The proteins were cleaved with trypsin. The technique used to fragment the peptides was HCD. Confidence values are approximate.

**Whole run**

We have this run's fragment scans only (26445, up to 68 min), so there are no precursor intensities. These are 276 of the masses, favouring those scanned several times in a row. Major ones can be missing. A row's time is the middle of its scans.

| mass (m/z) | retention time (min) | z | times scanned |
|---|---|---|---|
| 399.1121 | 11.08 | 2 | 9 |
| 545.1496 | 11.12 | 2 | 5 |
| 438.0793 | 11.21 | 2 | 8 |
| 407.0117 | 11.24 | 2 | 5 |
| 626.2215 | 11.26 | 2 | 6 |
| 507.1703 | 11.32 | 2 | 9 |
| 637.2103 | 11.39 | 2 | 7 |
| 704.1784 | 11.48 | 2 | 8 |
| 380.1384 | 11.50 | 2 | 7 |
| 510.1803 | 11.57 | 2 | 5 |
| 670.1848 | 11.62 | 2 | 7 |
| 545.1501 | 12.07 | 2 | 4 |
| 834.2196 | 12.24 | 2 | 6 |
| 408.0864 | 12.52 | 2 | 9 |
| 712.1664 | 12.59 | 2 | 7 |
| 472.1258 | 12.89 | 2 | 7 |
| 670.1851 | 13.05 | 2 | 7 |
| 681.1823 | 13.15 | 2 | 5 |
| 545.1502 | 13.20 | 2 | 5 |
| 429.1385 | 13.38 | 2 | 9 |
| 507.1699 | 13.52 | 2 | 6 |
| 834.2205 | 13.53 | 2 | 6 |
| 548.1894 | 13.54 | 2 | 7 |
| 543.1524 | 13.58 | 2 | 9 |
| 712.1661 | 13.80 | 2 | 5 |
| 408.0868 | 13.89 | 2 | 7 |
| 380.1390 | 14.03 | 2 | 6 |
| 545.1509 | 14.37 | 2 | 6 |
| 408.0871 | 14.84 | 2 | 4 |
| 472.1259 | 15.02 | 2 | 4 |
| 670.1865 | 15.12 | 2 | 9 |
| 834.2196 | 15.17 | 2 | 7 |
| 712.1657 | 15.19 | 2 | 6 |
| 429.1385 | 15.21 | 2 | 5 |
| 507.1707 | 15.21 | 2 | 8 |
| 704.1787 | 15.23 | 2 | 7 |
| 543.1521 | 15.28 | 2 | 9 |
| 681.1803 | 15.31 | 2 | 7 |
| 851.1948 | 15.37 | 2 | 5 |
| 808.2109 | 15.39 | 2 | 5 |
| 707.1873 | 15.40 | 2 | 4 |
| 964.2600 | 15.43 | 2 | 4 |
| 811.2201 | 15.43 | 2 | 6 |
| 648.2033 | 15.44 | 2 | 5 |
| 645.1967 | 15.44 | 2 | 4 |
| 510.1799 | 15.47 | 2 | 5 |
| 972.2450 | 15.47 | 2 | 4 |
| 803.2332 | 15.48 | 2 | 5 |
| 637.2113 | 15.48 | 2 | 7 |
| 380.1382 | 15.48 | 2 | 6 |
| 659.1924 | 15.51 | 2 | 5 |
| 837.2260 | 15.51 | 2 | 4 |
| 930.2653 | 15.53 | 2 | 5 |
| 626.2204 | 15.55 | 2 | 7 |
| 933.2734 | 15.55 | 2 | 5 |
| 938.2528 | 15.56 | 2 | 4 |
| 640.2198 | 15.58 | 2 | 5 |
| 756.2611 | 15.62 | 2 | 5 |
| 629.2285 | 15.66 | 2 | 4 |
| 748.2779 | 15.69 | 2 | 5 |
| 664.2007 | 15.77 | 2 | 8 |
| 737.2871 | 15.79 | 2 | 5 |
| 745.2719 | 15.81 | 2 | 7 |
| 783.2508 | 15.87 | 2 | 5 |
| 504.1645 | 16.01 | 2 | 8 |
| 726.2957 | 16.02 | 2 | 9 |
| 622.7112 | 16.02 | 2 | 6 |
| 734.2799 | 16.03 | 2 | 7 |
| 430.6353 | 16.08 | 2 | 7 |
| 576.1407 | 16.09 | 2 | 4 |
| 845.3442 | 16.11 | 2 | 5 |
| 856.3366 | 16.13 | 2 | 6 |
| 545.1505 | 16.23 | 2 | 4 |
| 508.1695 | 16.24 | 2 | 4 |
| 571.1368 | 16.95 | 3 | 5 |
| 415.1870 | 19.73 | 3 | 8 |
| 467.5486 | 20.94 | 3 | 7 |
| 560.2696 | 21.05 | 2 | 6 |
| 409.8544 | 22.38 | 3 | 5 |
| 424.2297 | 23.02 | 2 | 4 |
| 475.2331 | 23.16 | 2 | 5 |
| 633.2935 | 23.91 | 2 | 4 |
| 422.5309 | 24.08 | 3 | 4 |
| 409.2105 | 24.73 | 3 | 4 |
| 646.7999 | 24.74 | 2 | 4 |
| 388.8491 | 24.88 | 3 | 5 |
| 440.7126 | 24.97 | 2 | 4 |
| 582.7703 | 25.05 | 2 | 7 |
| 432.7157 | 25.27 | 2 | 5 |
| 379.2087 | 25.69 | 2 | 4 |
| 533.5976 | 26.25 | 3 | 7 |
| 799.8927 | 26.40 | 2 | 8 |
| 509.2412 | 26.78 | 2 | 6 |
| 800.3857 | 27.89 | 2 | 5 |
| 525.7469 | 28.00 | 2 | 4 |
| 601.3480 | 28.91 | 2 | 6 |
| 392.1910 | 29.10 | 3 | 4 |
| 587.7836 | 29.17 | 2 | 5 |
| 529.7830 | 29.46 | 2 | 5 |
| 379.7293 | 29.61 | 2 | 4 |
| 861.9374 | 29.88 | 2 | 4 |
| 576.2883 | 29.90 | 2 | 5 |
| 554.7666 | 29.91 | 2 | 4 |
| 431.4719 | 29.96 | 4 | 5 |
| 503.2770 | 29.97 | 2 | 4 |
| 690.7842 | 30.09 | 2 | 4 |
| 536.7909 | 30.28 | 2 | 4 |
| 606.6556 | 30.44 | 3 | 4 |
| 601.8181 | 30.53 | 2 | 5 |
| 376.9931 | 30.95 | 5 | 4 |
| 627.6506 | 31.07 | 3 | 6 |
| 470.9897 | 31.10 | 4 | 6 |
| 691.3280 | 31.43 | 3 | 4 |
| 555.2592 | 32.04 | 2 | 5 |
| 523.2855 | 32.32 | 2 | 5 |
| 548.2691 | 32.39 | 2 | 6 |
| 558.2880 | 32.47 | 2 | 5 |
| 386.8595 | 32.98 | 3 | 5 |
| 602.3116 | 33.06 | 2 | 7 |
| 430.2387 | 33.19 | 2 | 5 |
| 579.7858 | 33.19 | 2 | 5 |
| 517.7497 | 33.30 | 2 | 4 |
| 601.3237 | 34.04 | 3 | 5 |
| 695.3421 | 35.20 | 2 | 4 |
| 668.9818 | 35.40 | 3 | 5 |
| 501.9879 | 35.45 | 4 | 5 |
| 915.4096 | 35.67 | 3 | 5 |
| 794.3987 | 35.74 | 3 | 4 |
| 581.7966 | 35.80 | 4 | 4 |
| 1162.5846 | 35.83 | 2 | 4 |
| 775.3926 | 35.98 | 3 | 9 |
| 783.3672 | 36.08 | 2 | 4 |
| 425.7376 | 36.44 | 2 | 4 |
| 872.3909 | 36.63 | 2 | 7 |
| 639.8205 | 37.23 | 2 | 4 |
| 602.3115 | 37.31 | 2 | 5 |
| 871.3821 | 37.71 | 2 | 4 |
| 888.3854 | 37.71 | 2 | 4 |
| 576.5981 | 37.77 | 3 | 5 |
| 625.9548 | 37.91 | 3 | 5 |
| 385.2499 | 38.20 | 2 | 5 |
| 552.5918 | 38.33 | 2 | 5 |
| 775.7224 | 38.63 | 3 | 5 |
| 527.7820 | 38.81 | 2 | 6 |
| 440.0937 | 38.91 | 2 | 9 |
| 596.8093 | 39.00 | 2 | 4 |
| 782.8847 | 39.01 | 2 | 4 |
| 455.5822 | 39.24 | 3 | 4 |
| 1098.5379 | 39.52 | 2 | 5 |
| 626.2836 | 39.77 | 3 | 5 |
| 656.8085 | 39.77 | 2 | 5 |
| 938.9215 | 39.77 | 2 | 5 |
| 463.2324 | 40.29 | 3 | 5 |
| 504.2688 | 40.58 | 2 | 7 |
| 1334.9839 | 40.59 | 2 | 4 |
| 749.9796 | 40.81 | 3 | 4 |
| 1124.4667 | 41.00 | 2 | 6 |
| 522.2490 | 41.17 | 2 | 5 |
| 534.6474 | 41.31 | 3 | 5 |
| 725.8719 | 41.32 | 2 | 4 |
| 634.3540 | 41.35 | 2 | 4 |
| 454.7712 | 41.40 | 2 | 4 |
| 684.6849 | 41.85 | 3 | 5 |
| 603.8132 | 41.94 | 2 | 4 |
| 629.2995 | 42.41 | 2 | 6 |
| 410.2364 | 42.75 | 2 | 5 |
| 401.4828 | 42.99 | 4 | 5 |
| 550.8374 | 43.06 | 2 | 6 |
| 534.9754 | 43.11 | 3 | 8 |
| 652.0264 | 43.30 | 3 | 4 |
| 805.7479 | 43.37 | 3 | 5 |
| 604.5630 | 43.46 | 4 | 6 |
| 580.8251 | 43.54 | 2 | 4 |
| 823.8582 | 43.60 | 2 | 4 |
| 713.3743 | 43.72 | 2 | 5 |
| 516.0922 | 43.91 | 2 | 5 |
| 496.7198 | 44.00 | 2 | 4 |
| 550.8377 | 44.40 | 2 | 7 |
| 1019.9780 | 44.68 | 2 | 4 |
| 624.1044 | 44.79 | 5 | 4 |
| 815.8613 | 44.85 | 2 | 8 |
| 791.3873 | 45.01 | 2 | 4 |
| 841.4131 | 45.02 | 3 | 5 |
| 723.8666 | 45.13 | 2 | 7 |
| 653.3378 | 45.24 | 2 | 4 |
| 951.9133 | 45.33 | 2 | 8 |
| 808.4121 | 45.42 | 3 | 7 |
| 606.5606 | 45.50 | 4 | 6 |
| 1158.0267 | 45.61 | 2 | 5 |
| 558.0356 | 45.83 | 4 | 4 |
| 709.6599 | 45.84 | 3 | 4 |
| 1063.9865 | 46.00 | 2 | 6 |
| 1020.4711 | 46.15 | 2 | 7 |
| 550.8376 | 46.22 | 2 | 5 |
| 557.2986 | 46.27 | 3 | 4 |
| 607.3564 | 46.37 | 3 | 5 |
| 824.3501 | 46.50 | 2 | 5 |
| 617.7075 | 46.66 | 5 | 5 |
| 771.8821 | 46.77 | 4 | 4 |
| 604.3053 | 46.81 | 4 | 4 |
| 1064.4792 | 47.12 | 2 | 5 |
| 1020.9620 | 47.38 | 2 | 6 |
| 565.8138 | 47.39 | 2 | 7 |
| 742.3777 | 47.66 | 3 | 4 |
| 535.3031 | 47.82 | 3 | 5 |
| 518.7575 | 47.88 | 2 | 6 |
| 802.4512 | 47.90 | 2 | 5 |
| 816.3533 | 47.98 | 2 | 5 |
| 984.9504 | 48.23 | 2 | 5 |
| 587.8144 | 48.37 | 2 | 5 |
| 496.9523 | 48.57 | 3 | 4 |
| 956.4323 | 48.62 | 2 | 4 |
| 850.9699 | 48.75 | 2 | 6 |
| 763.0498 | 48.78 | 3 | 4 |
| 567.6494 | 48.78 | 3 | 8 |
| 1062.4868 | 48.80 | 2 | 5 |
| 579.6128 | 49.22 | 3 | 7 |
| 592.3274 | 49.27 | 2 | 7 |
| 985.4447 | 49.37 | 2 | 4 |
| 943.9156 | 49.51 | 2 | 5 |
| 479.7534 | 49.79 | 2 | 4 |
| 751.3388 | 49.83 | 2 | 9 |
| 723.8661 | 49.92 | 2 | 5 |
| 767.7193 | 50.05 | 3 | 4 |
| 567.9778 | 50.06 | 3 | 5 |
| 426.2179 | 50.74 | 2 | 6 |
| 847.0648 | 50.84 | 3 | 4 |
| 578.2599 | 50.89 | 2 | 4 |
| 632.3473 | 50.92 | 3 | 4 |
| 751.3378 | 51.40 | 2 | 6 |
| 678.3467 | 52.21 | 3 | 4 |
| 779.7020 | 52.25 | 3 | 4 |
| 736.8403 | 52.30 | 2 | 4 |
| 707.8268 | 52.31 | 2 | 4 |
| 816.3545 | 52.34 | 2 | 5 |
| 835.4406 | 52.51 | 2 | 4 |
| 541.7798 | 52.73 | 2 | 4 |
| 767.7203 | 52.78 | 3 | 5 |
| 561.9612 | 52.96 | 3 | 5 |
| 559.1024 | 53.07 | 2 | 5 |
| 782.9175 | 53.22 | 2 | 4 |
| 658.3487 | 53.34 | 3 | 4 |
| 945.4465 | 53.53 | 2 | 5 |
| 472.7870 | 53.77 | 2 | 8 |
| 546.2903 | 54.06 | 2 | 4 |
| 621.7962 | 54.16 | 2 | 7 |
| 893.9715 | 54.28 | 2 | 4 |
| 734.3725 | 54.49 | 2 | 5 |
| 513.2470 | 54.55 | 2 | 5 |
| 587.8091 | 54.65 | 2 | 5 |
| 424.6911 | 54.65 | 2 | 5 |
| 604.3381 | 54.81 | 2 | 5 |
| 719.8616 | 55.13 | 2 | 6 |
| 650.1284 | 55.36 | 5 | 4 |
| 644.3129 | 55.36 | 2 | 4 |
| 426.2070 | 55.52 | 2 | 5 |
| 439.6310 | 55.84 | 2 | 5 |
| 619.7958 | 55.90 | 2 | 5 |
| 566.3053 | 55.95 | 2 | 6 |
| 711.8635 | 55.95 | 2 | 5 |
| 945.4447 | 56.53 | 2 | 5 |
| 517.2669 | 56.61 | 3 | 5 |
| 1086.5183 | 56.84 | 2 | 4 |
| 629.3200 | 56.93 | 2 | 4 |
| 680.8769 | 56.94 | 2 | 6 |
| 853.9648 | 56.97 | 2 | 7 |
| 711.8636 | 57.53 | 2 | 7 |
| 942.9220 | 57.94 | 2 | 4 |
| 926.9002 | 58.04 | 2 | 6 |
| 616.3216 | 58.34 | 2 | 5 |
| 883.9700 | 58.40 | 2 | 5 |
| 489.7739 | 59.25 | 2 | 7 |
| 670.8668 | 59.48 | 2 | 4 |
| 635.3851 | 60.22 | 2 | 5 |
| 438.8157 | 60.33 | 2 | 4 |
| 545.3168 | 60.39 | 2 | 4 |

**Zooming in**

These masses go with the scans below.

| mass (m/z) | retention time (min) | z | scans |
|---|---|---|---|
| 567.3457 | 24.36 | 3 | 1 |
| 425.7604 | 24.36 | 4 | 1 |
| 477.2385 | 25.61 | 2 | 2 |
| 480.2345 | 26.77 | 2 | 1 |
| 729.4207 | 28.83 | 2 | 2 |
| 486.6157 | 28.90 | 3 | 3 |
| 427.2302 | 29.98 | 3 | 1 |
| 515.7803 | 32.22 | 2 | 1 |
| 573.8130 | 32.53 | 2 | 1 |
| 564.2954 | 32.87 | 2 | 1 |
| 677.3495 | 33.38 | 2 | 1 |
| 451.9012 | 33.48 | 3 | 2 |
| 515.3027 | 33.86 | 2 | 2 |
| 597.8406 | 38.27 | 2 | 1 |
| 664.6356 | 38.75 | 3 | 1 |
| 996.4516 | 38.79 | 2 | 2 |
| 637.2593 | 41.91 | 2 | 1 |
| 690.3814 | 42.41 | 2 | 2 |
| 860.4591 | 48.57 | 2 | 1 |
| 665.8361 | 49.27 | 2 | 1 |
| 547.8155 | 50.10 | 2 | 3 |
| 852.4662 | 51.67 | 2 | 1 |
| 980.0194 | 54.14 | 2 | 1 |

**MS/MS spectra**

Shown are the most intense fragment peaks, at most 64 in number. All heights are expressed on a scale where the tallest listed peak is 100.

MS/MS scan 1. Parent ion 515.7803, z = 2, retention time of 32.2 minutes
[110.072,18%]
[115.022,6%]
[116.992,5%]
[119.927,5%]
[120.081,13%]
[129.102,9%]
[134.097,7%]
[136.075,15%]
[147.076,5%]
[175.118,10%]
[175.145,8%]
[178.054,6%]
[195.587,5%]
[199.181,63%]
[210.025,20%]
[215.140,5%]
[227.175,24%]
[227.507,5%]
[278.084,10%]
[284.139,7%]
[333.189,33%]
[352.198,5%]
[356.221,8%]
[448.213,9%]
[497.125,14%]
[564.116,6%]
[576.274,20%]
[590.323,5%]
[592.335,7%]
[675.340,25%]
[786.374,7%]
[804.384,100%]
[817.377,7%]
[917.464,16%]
Hits:
#1 IIEVQDGTR (confidence 0.99)
Explained peaks: y(7) 804.384; a(2) 199.181; y(3) 333.189; y(6) 675.340; b(2) 227.175; y(5) 576.274; y(8) 917.464; y(1) 175.118; y(4) 448.213; b(3) 356.221; y(7)-H2O 786.374

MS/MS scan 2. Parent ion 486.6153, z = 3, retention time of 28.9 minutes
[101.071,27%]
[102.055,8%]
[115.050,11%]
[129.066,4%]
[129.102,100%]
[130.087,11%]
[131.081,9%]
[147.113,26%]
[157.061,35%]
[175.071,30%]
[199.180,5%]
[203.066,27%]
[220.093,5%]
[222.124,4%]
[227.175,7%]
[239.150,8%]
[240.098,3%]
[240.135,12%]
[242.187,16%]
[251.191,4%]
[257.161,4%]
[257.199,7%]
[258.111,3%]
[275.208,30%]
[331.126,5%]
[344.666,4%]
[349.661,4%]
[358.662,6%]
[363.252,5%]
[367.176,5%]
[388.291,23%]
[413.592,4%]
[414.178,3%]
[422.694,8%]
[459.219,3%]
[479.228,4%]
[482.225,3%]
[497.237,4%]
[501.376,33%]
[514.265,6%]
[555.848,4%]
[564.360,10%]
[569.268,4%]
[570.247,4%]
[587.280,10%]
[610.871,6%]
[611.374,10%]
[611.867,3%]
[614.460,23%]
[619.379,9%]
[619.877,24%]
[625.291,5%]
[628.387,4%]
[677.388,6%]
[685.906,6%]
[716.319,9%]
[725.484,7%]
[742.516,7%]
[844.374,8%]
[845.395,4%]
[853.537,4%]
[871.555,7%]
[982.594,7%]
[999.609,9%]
Hits:
#1 SDQKQEQLLLKK (confidence 0.99)
Explained peaks: y(1)-H2O 129.102; y(4) 501.376; a(2) 175.071; y(2) 275.208; b(2) 203.066; imm Q 101.071; y(1) 147.113; y(10)-NH3(2+) 619.877; y(3) 388.291; y(5) 614.460; int(LK) 242.187; y(1)-NH3 130.087; y(9)(2+) 564.360; b(5) 587.280; b(6) 716.319; y(10)-H2O(2+) 619.379; y(8) 999.609; imm E 102.055; b(7) 844.374; b(7)(2+) 422.694; y(8)-NH3 982.594; int(LL) 227.175; y(6)-NH3 725.484; y(2)-H2O 257.199; y(6) 742.516; y(7) 871.555; y(11)-NH3(2+) 677.388; y(11)(2+) 685.906; b(6)(2+) 358.662; int(QKQE) 514.265; b(3) 331.126; y(6)-NH3(2+) 363.252; int(LL-CO) 199.180; y(9)-NH3(2+) 555.848; y(10)(2+) 628.387; y(4)(2+) 251.191; b(5)-NH3 570.247; int(QK) 257.161; b(6)-H2O(2+) 349.661; y(7)-H2O 853.537; b(5)-H2O 569.268; b(8)(2+) 479.228; b(7)-NH3(2+) 414.178; b(4) 459.219

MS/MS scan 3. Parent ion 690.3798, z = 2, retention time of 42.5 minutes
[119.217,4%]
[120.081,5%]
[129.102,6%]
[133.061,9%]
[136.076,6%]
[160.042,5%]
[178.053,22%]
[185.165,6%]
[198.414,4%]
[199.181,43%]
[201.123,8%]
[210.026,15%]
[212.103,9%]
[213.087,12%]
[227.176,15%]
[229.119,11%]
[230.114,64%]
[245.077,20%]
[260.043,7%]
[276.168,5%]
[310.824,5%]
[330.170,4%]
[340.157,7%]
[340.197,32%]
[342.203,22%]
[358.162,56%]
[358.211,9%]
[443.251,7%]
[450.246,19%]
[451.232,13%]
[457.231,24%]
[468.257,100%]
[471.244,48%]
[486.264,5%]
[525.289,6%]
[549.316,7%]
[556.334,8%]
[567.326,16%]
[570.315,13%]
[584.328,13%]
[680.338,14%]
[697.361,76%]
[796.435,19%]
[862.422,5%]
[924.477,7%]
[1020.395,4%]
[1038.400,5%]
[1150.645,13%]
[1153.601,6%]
Hits:
#1 LIDELVPNKQPN (confidence 0.99)
Explained peaks: y(4)-H2O 468.257; y(6) 697.361; y(2) 230.114; int(IDE) 358.162; b(4) 471.244; a(2) 199.181; int(PNK) 340.197; int(DELV) 457.231; b(3) 342.203; int(DE) 245.077; y(7) 796.435; b(2) 227.176; y(6)-NH3 680.338; b(5) 584.328; b(10) 1150.645; y(2)-NH3 213.087; int(ID) 229.119; y(1) 133.061; y(2)-H2O 212.103; a(5) 556.334; int(ID-CO) 201.123; a(4) 443.251; y(4) 486.264

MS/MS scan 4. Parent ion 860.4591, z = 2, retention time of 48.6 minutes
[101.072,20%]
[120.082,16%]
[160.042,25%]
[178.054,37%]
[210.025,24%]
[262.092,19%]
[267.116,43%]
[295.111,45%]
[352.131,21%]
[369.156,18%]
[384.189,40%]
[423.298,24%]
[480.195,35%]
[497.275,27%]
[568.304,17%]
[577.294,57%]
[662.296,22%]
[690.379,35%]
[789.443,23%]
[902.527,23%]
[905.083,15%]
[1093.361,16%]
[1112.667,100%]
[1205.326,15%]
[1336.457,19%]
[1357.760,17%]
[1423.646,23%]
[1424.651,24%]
Hits:
#1 M(ox)FGQQPILVLSQNTK (confidence 0.80)
#2 MYGQQPILVLSQNTK (confidence 0.15)
Explained peaks, taking the likeliest candidate: y(10) 1112.667; y(5) 577.294; b(2) 295.111; a(2) 267.116; y(6) 690.379; b(4) 480.195; int(PILV) 423.298; y(8) 902.527; y(7) 789.443; b(3) 352.131; imm Q 101.072; imm F 120.082

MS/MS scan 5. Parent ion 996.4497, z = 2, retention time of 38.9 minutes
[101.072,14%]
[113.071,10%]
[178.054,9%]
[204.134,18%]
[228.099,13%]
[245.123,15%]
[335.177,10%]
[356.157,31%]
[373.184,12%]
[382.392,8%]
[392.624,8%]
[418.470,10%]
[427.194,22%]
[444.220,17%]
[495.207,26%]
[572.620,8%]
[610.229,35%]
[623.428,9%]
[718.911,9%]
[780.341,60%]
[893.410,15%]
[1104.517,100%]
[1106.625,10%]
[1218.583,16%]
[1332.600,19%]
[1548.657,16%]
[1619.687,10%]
Hits:
#1 SR(cit)QASENNPNLGIDC(cam)MGK (confidence 0.90)
Explained peaks: y(10) 1104.517; y(7) 780.341; y(5) 610.229; b(3)-NH3 356.157; y(4) 495.207; b(4)-NH3 427.194; y(12) 1332.600; y(2) 204.134; b(4) 444.220; y(11) 1218.583; y(14) 1548.657; y(8) 893.410; b(2) 245.123; imm Q 101.072; b(2)-NH3 228.099; b(3) 373.184; y(15) 1619.687; y(3) 335.177

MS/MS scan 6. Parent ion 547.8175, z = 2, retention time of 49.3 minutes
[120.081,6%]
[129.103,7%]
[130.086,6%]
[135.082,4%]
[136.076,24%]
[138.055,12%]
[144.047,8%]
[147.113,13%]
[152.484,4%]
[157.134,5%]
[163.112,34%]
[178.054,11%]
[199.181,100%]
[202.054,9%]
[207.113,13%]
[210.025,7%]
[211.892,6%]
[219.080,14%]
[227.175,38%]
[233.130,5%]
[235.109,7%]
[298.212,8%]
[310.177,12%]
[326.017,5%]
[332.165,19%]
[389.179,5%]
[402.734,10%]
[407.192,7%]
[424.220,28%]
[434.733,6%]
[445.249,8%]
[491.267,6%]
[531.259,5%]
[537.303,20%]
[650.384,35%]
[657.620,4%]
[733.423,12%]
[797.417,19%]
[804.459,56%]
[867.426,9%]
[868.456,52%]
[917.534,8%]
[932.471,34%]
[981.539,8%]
Hits:
#1 LLAM(ox)LLNYK (confidence 0.99)
Explained peaks: a(2) 199.181; y(7)-CH4SO 804.459; y(7) 868.456; b(2) 227.175; y(5) 650.384; y(3) 424.220; imm Y 136.076; y(4) 537.303; int(LAM(ox)) 332.165; y(6) 797.417; int(AM(ox)) 219.080; y(1) 147.113; y(2) 310.177; y(6)-CH4SO 733.423; y(7)-CH4SO(2+) 402.734; b(4) 445.249; y(8) 981.539; b(3) 298.212; y(1)-H2O 129.103; y(3)-NH3 407.192; y(1)-NH3 130.086; y(7)(2+) 434.733; y(8)(2+) 491.267

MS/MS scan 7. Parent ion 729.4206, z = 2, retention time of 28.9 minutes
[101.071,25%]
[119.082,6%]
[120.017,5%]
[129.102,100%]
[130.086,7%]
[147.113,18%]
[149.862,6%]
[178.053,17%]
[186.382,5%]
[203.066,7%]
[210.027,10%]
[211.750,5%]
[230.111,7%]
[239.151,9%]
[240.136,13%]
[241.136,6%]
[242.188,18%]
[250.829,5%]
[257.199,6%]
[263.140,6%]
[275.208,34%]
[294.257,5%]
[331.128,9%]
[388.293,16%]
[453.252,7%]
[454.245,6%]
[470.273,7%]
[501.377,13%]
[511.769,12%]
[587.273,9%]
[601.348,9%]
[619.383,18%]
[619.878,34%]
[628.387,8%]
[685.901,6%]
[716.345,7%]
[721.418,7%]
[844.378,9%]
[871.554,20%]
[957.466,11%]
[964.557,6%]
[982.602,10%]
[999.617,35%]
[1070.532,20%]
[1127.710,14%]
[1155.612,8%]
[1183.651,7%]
The same neutral mass as scan 2, at another charge and at about the same time. Shared peaks include scan 2's y(1), y(2), y(3), y(4), y(7), y(8), y(10)(2+) and y(11)(2+).
Hits:
#1 SDQKQEQLLLKK (confidence 0.99)
Explained peaks: y(1)-H2O 129.102; y(8) 999.617; y(2) 275.208; y(10)-NH3(2+) 619.878; imm Q 101.071; b(9) 1070.532; y(7) 871.554; y(10)-H2O(2+) 619.383; y(1) 147.113; int(LK) 242.188; y(3) 388.293; y(9) 1127.710; y(4) 501.377; b(8) 957.466; y(8)-NH3 982.602; b(5) 587.273; b(7) 844.378; b(3) 331.128; y(10)(2+) 628.387; y(1)-NH3 130.086; b(10) 1183.651; b(2) 203.066; y(2)-H2O 257.199; y(11)(2+) 685.901

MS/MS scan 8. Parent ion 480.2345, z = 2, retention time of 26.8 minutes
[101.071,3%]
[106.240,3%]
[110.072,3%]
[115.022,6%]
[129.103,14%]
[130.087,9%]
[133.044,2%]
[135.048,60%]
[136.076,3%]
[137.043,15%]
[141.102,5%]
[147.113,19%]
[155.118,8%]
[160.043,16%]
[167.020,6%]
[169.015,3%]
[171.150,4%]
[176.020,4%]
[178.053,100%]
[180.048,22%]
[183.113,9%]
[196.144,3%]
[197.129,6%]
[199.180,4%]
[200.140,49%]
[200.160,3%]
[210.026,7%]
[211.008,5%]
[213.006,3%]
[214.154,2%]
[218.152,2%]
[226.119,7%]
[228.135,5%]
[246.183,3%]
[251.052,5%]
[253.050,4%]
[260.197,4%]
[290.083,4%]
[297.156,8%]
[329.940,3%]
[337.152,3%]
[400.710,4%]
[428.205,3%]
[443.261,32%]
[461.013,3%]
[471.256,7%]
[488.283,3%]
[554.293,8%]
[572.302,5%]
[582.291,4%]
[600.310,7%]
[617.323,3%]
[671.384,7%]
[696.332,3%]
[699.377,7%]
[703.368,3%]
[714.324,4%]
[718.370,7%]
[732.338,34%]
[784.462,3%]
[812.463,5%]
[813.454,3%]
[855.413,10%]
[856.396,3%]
Hits:
#1 NIC(cam)EPQAK (confidence 0.85)
Explained peaks: a(2) 200.140; y(6) 732.338; y(4) 443.261; y(1) 147.113; y(1)-H2O 129.103; y(1)-NH3 130.087; int(PQA) 297.156; y(5)-H2O 554.293; y(5) 572.302; b(2) 228.135; y(6)-H2O 714.324; imm Q 101.071; imm C(cam) 133.044; y(2) 218.152

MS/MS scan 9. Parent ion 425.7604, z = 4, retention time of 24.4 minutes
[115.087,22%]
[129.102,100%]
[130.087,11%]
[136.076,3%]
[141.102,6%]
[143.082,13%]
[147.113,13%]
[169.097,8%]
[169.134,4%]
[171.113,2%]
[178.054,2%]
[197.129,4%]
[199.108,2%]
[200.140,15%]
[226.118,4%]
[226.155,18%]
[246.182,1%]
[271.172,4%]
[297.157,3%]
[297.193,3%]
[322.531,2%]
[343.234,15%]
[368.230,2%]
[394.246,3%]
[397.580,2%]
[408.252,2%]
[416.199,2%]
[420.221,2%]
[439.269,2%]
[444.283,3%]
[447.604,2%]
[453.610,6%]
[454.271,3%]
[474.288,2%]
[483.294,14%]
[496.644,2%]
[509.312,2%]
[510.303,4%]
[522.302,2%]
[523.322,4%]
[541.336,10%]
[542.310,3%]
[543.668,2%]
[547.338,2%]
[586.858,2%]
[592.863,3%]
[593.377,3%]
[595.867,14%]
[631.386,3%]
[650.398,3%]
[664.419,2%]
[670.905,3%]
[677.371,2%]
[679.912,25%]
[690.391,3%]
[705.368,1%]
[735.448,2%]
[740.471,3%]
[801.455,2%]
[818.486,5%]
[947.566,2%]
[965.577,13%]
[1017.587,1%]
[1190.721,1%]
Hits:
#1 AAAKPAPKPQAKPTPVK (confidence 0.99)
Explained peaks: y(1)-H2O 129.102; y(13)(2+) 679.912; a(2) 115.087; int(KP) 226.155; y(3) 343.234; int(AK) 200.140; y(9)(2+) 483.294; y(11)(2+) 595.867; y(1) 147.113; y(9) 965.577; b(2) 143.082; y(1)-NH3 130.087; y(5) 541.336; int(PA) 169.097; y(13)(3+) 453.610; int(PA-CO) 141.102; y(5)(2+) 271.172; int(PQ) 226.118; b(6) 510.303; int(PV) 197.129; y(5)-H2O 523.322; int(PV-CO) 169.134; y(12)(2+) 631.386; y(7) 740.471; int(KPAP) 394.246; int(AKP) 297.193; y(4) 444.283; int(PKPQAK) 650.398; y(13)-H2O(2+) 670.905; int(PQA) 297.157; b(5) 439.269; int(PKPQA) 522.302; y(10)(2+) 547.338; y(9)(3+) 322.531; int(PT-CO) 171.113; b(8)(2+) 368.230; b(8) 735.448; y(11)-H2O(2+) 586.858; int(PT) 199.108; y(16)(3+) 543.668; y(9)-H2O 947.566; y(9)-H2O(2+) 474.288; y(11)(3+) 397.580; y(11) 1190.721; y(2) 246.182

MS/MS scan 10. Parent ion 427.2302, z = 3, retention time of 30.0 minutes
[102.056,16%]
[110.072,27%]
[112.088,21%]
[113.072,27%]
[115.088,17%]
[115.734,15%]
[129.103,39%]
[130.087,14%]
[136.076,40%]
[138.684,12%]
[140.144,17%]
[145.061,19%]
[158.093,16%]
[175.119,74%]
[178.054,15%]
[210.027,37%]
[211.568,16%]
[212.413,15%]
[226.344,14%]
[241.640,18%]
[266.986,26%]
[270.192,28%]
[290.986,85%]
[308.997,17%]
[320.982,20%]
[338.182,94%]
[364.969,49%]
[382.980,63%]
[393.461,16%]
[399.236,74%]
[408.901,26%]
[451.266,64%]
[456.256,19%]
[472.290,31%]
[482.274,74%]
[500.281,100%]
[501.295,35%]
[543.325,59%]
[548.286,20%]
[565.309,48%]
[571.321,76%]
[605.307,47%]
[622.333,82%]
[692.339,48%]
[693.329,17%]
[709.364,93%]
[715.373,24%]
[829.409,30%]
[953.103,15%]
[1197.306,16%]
Hits:
#1 RIETASGNLYR (confidence 0.99)
Explained peaks: b(4) 500.281; y(2) 338.182; y(6) 709.364; y(5) 622.333; b(5) 571.321; y(1) 175.119; b(4)-H2O 482.274; b(3) 399.236; y(3) 451.266; a(5) 543.325; y(4) 565.309; y(6)-NH3 692.339; y(5)-NH3 605.307; imm Y 136.076; a(4) 472.290; b(8) 829.409; b(2) 270.192; b(7) 715.373; imm R-NH3 112.088; y(4)-NH3 548.286; int(SG) 145.061; b(4)-H2O(2+) 241.640; y(1)-NH3 158.093; imm E 102.056

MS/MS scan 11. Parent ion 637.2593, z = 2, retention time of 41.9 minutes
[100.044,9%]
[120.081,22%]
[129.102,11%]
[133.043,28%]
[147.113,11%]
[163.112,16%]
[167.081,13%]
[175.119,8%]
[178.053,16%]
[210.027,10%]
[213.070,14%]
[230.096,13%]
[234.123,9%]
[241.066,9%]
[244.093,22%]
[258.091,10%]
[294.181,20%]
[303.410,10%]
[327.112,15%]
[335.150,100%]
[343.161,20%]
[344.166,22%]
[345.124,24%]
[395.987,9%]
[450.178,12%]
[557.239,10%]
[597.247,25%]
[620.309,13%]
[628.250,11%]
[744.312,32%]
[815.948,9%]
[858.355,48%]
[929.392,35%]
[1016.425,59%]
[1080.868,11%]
Hits:
#1 C(cam)PSANFFDC(cam)R (confidence 0.99)
Explained peaks: y(2) 335.150; y(8) 1016.425; y(6) 858.355; y(7) 929.392; y(5) 744.312; a(1) 133.043; y(4) 597.247; b(3) 345.124; imm F 120.081; b(3)-H2O 327.112; a(2) 230.096; y(3) 450.178; p-H2O(2+) 628.250; b(2) 258.091; y(9)(2+) 557.239; y(1) 175.119

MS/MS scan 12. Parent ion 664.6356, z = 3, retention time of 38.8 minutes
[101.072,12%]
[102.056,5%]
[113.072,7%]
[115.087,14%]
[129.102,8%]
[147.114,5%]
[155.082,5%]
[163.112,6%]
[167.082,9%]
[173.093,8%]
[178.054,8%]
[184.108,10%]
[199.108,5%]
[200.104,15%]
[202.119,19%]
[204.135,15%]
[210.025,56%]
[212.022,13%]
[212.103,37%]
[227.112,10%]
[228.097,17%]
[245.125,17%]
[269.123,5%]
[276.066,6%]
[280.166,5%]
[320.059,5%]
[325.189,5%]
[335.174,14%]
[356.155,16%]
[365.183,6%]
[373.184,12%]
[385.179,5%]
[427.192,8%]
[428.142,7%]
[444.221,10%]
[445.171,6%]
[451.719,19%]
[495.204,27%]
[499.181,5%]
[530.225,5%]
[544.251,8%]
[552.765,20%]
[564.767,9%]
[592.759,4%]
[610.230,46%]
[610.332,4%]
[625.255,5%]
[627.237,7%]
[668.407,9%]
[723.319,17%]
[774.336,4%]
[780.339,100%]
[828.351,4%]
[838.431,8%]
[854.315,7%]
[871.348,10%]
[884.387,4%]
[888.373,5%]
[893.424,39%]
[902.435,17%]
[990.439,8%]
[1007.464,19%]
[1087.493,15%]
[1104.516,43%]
The same neutral mass as scan 5, at another charge and at about the same time. The peaks in common include scan 5's b(4), y(2), y(3), y(4), y(5), y(7), y(8) and y(10).
Hits:
#1 SR(cit)QASENNPNLGIDC(cam)MGK (confidence 0.90)
Explained peaks: y(7) 780.339; y(5) 610.230; y(10) 1104.516; y(8) 893.424; int(NP) 212.103; y(4) 495.204; y(10)(2+) 552.765; y(9) 1007.464; y(6) 723.319; b(2)-NH3 228.097; b(2) 245.125; b(3)-NH3 356.155; int(QA) 200.104; y(10)-NH3 1087.493; y(2) 204.135; y(3) 335.174; b(3) 373.184; imm Q 101.072; b(4) 444.221; b(8)-NH3 871.348; b(2)-H2O 227.112; int(NP-CO) 184.108; y(10)-NH3(2+) 544.251; b(4)-NH3 427.192; y(1)-H2O 129.102; y(9)-NH3 990.439; int(DC(cam)) 276.066; int(SENN) 445.171; int(PNL) 325.189; b(8) 888.373; imm E 102.056; y(1) 147.114; b(7) 774.336

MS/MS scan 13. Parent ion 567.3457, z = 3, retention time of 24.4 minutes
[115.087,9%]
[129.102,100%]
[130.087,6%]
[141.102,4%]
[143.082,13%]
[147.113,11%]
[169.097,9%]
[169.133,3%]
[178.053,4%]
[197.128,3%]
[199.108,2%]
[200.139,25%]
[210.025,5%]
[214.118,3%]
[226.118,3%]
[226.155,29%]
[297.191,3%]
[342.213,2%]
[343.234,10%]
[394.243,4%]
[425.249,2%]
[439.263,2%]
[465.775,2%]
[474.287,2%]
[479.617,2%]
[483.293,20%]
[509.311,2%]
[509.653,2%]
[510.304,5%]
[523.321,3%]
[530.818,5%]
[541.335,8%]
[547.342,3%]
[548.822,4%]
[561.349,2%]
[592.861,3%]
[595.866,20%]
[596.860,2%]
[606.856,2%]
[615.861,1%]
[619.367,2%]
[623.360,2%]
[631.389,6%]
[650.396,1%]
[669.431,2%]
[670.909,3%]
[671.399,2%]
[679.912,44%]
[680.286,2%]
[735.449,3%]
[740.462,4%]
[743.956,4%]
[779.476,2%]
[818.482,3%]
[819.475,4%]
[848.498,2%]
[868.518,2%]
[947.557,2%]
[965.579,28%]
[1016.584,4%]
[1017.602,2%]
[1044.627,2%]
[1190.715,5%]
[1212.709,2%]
Same neutral mass as scan 9, in a different charge state and at about the same time. Shared peaks include scan 9's y(7), y(9), y(9)(2+), y(10)(2+), y(11), y(11)(2+), y(12)(2+) and y(13)(2+).
Hits:
#1 AAAKPAPKPQAKPTPVK (confidence 0.99)
Explained peaks: y(1)-H2O 129.102; y(13)(2+) 679.912; int(KP) 226.155; y(9) 965.579; int(AK) 200.139; y(9)(2+) 483.293; y(11)(2+) 595.866; b(2) 143.082; y(1) 147.113; y(3) 343.234; int(PA) 169.097; a(2) 115.087; y(5) 541.335; y(1)-NH3 130.087; y(12)(2+) 631.389; b(6) 510.304; y(11) 1190.715; y(7) 740.462; y(14)(2+) 743.956; int(PA-CO) 141.102; int(KPAP) 394.243; y(5)-H2O 523.321; y(10)(2+) 547.342; int(PQ) 226.118; int(PV-CO) 169.133; int(AKP) 297.191; b(3) 214.118; y(13)-H2O(2+) 670.909; int(PV) 197.128; b(8) 735.449; y(8) 868.518; y(6) 669.431; y(9)-H2O(2+) 474.287; y(9)-H2O 947.557; y(13)-NH3(2+) 671.399; p-H2O(3+) 561.349; b(5) 439.263; int(KPQA) 425.249; b(4) 342.213; int(PT) 199.108; y(15)(2+) 779.476; int(PKPQAK) 650.396

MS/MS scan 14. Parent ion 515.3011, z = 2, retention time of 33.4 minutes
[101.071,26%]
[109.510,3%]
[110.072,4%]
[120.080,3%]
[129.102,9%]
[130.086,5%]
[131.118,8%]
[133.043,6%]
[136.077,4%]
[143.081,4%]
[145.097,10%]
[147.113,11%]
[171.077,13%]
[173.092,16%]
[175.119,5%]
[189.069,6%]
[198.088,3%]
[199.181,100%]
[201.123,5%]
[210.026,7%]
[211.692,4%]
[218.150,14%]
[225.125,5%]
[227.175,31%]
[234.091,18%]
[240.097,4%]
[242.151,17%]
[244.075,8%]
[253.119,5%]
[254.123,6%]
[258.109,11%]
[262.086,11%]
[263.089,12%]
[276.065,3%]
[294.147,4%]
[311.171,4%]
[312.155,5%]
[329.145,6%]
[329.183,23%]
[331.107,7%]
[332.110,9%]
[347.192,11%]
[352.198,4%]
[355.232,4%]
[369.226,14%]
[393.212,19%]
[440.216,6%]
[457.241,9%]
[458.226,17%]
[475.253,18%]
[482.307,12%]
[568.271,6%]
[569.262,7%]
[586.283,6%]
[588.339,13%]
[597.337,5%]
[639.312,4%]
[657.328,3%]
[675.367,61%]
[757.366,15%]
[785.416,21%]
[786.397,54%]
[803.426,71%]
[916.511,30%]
Hits:
#1 ILQSIQEAK (confidence 0.99)
Explained peaks: a(2) 199.181; y(7) 803.426; y(6) 675.367; y(7)-NH3 786.397; b(2) 227.175; y(8) 916.511; imm Q 101.071; y(3)-H2O 329.183; y(7)-H2O 785.416; y(7)-H2O(2+) 393.212; y(4) 475.253; y(4)-NH3 458.226; int(LQ) 242.151; y(2) 218.150; y(5) 588.339; y(1) 147.113; int(QE) 258.109; y(3) 347.192; y(4)-H2O 457.241; y(1)-H2O 129.102; int(QEA) 329.145; y(1)-NH3 130.086; y(2)-NH3 201.123; int(QE-H2O) 240.097; b(3) 355.232

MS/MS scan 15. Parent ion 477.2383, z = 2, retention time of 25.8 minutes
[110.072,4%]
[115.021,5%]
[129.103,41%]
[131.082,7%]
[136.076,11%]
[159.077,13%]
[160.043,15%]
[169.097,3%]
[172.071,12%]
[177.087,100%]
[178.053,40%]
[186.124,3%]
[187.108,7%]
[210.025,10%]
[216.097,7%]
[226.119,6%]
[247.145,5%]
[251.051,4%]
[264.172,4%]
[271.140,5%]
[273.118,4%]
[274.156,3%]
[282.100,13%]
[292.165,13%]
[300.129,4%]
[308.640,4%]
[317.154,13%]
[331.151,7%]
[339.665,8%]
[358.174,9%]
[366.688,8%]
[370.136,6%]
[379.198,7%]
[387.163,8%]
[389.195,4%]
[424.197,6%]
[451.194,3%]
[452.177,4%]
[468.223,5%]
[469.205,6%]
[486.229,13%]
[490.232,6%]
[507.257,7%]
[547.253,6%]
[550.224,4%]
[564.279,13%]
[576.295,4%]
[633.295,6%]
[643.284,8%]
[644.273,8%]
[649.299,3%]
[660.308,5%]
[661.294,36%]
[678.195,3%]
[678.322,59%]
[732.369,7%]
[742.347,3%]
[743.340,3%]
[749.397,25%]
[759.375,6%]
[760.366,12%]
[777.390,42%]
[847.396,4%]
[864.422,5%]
Hits:
#1 KYSQGNVSA (confidence 0.99)
Explained peaks: y(2) 177.087; b(6) 678.322; b(7) 777.390; b(6)-NH3 661.294; a(7) 749.397; y(2)-H2O 159.077; b(5) 564.279; b(2) 292.165; b(7)-NH3 760.366; int(GN) 172.071; imm Y 136.076; int(GNVS) 358.174; int(SQGN) 387.163; b(6)(2+) 339.665; b(4) 507.257; int(VS) 187.108; int(SQ) 216.097; b(3) 379.198; b(6)-NH3(2+) 331.151; b(8)-NH3(2+) 424.197; b(7)-H2O 759.375; b(4)-NH3 490.232; b(5)-NH3 547.253; b(6)-H2O 660.308; int(GNV) 271.140; b(8) 864.422; int(QGN) 300.129; int(SQG) 273.118; b(8)-NH3 847.396; a(2) 264.172; b(7)(2+) 389.195; int(VS-H2O) 169.097; b(2)-H2O 274.156

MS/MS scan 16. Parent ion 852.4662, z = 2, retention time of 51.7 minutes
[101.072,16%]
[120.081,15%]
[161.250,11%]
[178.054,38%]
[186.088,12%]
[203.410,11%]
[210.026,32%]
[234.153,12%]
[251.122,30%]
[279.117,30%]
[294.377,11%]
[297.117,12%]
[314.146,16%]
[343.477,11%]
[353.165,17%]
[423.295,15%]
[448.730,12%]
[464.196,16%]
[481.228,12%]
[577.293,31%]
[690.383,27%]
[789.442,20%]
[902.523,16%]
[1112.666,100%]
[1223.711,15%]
Hits:
#1 MFGQQPILVLSQNTK (confidence 0.90)
Explained peaks: y(10) 1112.666; y(5) 577.293; b(2) 279.117; a(2) 251.122; y(6) 690.383; y(7) 789.442; y(8) 902.523; imm Q 101.072; int(GQQ) 314.146; b(4) 464.196; int(PILV) 423.295; y(11)-NH3 1223.711; imm F 120.081; int(GQ) 186.088

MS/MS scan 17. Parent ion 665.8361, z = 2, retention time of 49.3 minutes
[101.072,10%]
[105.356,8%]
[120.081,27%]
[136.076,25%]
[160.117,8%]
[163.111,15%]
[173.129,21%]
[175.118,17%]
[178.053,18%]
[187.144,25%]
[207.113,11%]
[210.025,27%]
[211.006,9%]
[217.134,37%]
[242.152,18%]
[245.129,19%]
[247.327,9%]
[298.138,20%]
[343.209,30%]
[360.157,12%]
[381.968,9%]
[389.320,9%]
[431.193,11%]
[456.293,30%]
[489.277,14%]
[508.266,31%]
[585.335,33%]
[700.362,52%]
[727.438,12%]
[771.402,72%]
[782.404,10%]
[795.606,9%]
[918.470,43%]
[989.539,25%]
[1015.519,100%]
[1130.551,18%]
Hits:
#1 LSDPFADELPAR (confidence 0.99)
Explained peaks: y(9) 1015.519; y(7) 771.402; y(6) 700.362; y(8) 918.470; int(PF-CO) 217.134; y(5) 585.335; y(9)(2+) 508.266; y(3) 343.209; y(4) 456.293; imm F 120.081; a(2) 173.129; b(3)-H2O 298.138; int(PF) 245.129; y(10) 1130.551; y(1) 175.118; int(DPF) 360.157; int(DPFA) 431.193

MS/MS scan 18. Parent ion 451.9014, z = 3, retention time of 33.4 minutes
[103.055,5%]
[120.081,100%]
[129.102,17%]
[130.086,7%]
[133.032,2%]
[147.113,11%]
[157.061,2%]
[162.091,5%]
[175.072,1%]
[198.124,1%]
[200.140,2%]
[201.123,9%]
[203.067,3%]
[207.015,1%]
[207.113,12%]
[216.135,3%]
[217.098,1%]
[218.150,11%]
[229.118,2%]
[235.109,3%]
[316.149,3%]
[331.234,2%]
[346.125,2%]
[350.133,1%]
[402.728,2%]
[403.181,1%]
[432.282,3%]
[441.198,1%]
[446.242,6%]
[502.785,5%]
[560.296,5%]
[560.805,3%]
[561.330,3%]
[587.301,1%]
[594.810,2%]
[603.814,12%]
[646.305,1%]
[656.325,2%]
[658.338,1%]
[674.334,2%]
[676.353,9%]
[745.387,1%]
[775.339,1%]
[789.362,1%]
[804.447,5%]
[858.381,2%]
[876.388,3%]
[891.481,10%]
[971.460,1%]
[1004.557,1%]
Hits:
#1 FSDLSKDETIAK (confidence 0.99)
Explained peaks: imm F 120.081; y(1)-H2O 129.102; y(11)(2+) 603.814; a(2) 207.113; y(2) 218.150; y(1) 147.113; y(8) 891.481; y(6) 676.353; y(2)-NH3 201.123; y(1)-NH3 130.086; y(8)(2+) 446.242; y(10)(2+) 560.296; y(7) 804.447; y(9)(2+) 502.785; b(2) 235.109; int(SK) 216.135; int(SD) 203.067; y(4) 432.282; y(5) 561.330; int(SDL) 316.149; y(2)-H2O 200.140; y(7)(2+) 402.728; int(DET) 346.125; y(11)-H2O(2+) 594.810; int(DL) 229.118; y(3) 331.234; b(3) 350.133; y(9) 1004.557; b(2)-H2O 217.098; y(6)-H2O 658.338; int(SD-CO) 175.072; int(SDLS) 403.181; int(SK-H2O) 198.124

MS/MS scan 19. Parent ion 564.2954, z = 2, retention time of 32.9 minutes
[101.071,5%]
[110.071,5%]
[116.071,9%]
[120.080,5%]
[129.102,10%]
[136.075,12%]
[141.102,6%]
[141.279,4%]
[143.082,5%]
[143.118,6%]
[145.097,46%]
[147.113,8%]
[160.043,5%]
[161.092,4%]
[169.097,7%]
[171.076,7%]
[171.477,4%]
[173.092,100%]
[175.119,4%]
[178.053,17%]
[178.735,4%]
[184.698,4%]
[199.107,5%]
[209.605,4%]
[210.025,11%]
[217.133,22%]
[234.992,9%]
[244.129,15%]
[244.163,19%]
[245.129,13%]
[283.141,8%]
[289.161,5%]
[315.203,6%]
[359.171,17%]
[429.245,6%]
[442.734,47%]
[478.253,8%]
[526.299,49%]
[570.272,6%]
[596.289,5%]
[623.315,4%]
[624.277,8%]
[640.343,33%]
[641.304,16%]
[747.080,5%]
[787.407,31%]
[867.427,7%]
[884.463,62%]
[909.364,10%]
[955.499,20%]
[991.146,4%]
Hits:
#1 TAAPFNPNAPK (confidence 0.99)
Explained peaks: b(2) 173.092; y(8) 884.463; y(5) 526.299; y(8)(2+) 442.734; a(2) 145.097; y(6) 640.343; y(7) 787.407; int(PF-CO) 217.133; y(9) 955.499; y(2) 244.163; int(PFN) 359.171; int(PFNPNA) 641.304; b(3) 244.129; int(PF) 245.129; y(1)-H2O 129.102; int(PNA) 283.141; y(9)(2+) 478.253; y(1) 147.113; int(AP) 169.097; y(4) 429.245; int(AP-CO) 141.102; y(3) 315.203; imm F 120.080; int(AA) 143.082; y(6)-NH3 623.315

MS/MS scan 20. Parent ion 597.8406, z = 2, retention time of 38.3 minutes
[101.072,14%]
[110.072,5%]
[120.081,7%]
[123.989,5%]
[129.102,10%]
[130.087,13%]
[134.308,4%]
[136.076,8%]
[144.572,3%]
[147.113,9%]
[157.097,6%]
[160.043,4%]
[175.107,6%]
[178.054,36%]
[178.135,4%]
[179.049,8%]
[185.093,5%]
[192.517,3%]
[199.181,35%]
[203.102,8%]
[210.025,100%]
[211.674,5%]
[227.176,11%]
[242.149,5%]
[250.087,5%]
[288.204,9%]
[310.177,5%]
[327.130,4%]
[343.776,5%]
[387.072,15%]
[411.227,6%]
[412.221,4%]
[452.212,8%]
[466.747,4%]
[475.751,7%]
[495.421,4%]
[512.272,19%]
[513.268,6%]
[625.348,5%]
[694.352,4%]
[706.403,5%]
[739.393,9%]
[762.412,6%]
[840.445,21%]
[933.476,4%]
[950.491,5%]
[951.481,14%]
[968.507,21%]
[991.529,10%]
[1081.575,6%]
Hits:
#1 ILQTNITTYK (confidence 0.99)
Explained peaks: a(2) 199.181; y(7) 840.445; y(8) 968.507; y(4) 512.272; y(8)-NH3 951.481; imm Q 101.072; y(1)-NH3 130.087; b(2) 227.176; y(1)-H2O 129.102; y(6) 739.393; y(1) 147.113; imm Y 136.076; y(8)-H2O(2+) 475.751; y(3) 411.227; y(9) 1081.575; y(5) 625.348; y(2) 310.177; y(8)-H2O 950.491; y(7)-NH3(2+) 412.221

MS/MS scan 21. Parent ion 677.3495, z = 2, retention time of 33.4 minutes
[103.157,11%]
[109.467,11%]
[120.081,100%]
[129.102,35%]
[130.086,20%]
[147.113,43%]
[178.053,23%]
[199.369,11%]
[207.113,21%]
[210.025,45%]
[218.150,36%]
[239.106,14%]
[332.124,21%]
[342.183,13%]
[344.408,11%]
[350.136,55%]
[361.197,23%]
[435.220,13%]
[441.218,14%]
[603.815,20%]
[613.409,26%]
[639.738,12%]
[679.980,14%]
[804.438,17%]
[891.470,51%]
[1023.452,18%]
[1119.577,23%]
The same neutral mass as scan 18, in a different charge state and at about the same time. The peaks in common include that scan's b(3), y(1), y(2), y(7), y(8) and y(11)(2+).
Hits:
#1 FSDLSKDETIAK (confidence 0.99)
Explained peaks: imm F 120.081; b(3) 350.136; y(8) 891.470; y(1) 147.113; y(2) 218.150; y(1)-H2O 129.102; y(10) 1119.577; b(3)-H2O 332.124; a(2) 207.113; y(1)-NH3 130.086; y(11)(2+) 603.815; b(9) 1023.452; y(7) 804.438

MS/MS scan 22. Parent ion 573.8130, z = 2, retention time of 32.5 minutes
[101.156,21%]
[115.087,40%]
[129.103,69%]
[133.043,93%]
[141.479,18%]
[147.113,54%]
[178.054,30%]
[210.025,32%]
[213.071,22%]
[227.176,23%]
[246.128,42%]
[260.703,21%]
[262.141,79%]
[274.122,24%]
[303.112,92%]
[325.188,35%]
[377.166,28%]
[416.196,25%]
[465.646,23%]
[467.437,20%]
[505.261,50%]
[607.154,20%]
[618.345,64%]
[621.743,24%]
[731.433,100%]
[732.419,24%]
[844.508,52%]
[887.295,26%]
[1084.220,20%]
Hits:
#1 AAC(cam)LLIKDDK (confidence 0.99)
Explained peaks: y(6) 731.433; imm C(cam) 133.043; b(3) 303.112; y(2) 262.141; y(1)-H2O 129.103; y(5) 618.345; y(1) 147.113; y(7) 844.508; y(4) 505.261; int(C(cam)L-CO) 246.128; a(2) 115.087; y(3) 377.166; b(4) 416.196; int(C(cam)L) 274.122; int(LL) 227.176

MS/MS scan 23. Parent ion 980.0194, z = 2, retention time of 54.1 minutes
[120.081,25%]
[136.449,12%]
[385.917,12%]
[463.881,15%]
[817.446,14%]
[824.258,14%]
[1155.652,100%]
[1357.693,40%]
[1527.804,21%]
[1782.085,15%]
Hits:
#1 GVFQGISDPQINSLSQLR (confidence 0.60)
Explained peaks: y(10) 1155.652; y(12) 1357.693; imm F 120.081; y(14) 1527.804; y(7) 817.446

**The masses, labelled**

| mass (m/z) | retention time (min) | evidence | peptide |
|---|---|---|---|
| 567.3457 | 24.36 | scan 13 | AAAKPAPKPQAKPTPVK |
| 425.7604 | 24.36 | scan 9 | AAAKPAPKPQAKPTPVK |
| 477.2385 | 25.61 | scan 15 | KYSQGNVSA |
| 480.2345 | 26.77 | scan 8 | NIC(cam)EPQAK |
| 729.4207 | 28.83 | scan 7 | SDQKQEQLLLKK |
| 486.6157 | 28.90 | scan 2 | SDQKQEQLLLKK |
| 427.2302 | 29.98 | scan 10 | RIETASGNLYR |
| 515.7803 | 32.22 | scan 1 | IIEVQDGTR |
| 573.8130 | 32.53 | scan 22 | AAC(cam)LLIKDDK |
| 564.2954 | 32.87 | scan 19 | TAAPFNPNAPK |
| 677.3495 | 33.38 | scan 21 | FSDLSKDETIAK |
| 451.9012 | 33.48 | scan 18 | FSDLSKDETIAK |
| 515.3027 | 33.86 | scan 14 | ILQSIQEAK |
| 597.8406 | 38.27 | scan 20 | ILQTNITTYK |
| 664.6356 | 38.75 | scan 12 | SR(cit)QASENNPNLGIDC(cam)MGK |
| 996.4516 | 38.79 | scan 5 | SR(cit)QASENNPNLGIDC(cam)MGK |
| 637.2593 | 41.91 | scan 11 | C(cam)PSANFFDC(cam)R |
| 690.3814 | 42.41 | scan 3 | LIDELVPNKQPN |
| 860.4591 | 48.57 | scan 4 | M(ox)FGQQPILVLSQNTK (uncertain) |
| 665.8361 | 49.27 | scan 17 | LSDPFADELPAR |
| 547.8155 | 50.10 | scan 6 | LLAM(ox)LLNYK |
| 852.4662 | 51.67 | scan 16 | MFGQQPILVLSQNTK |
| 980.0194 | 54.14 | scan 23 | GVFQGISDPQINSLSQLR (uncertain) |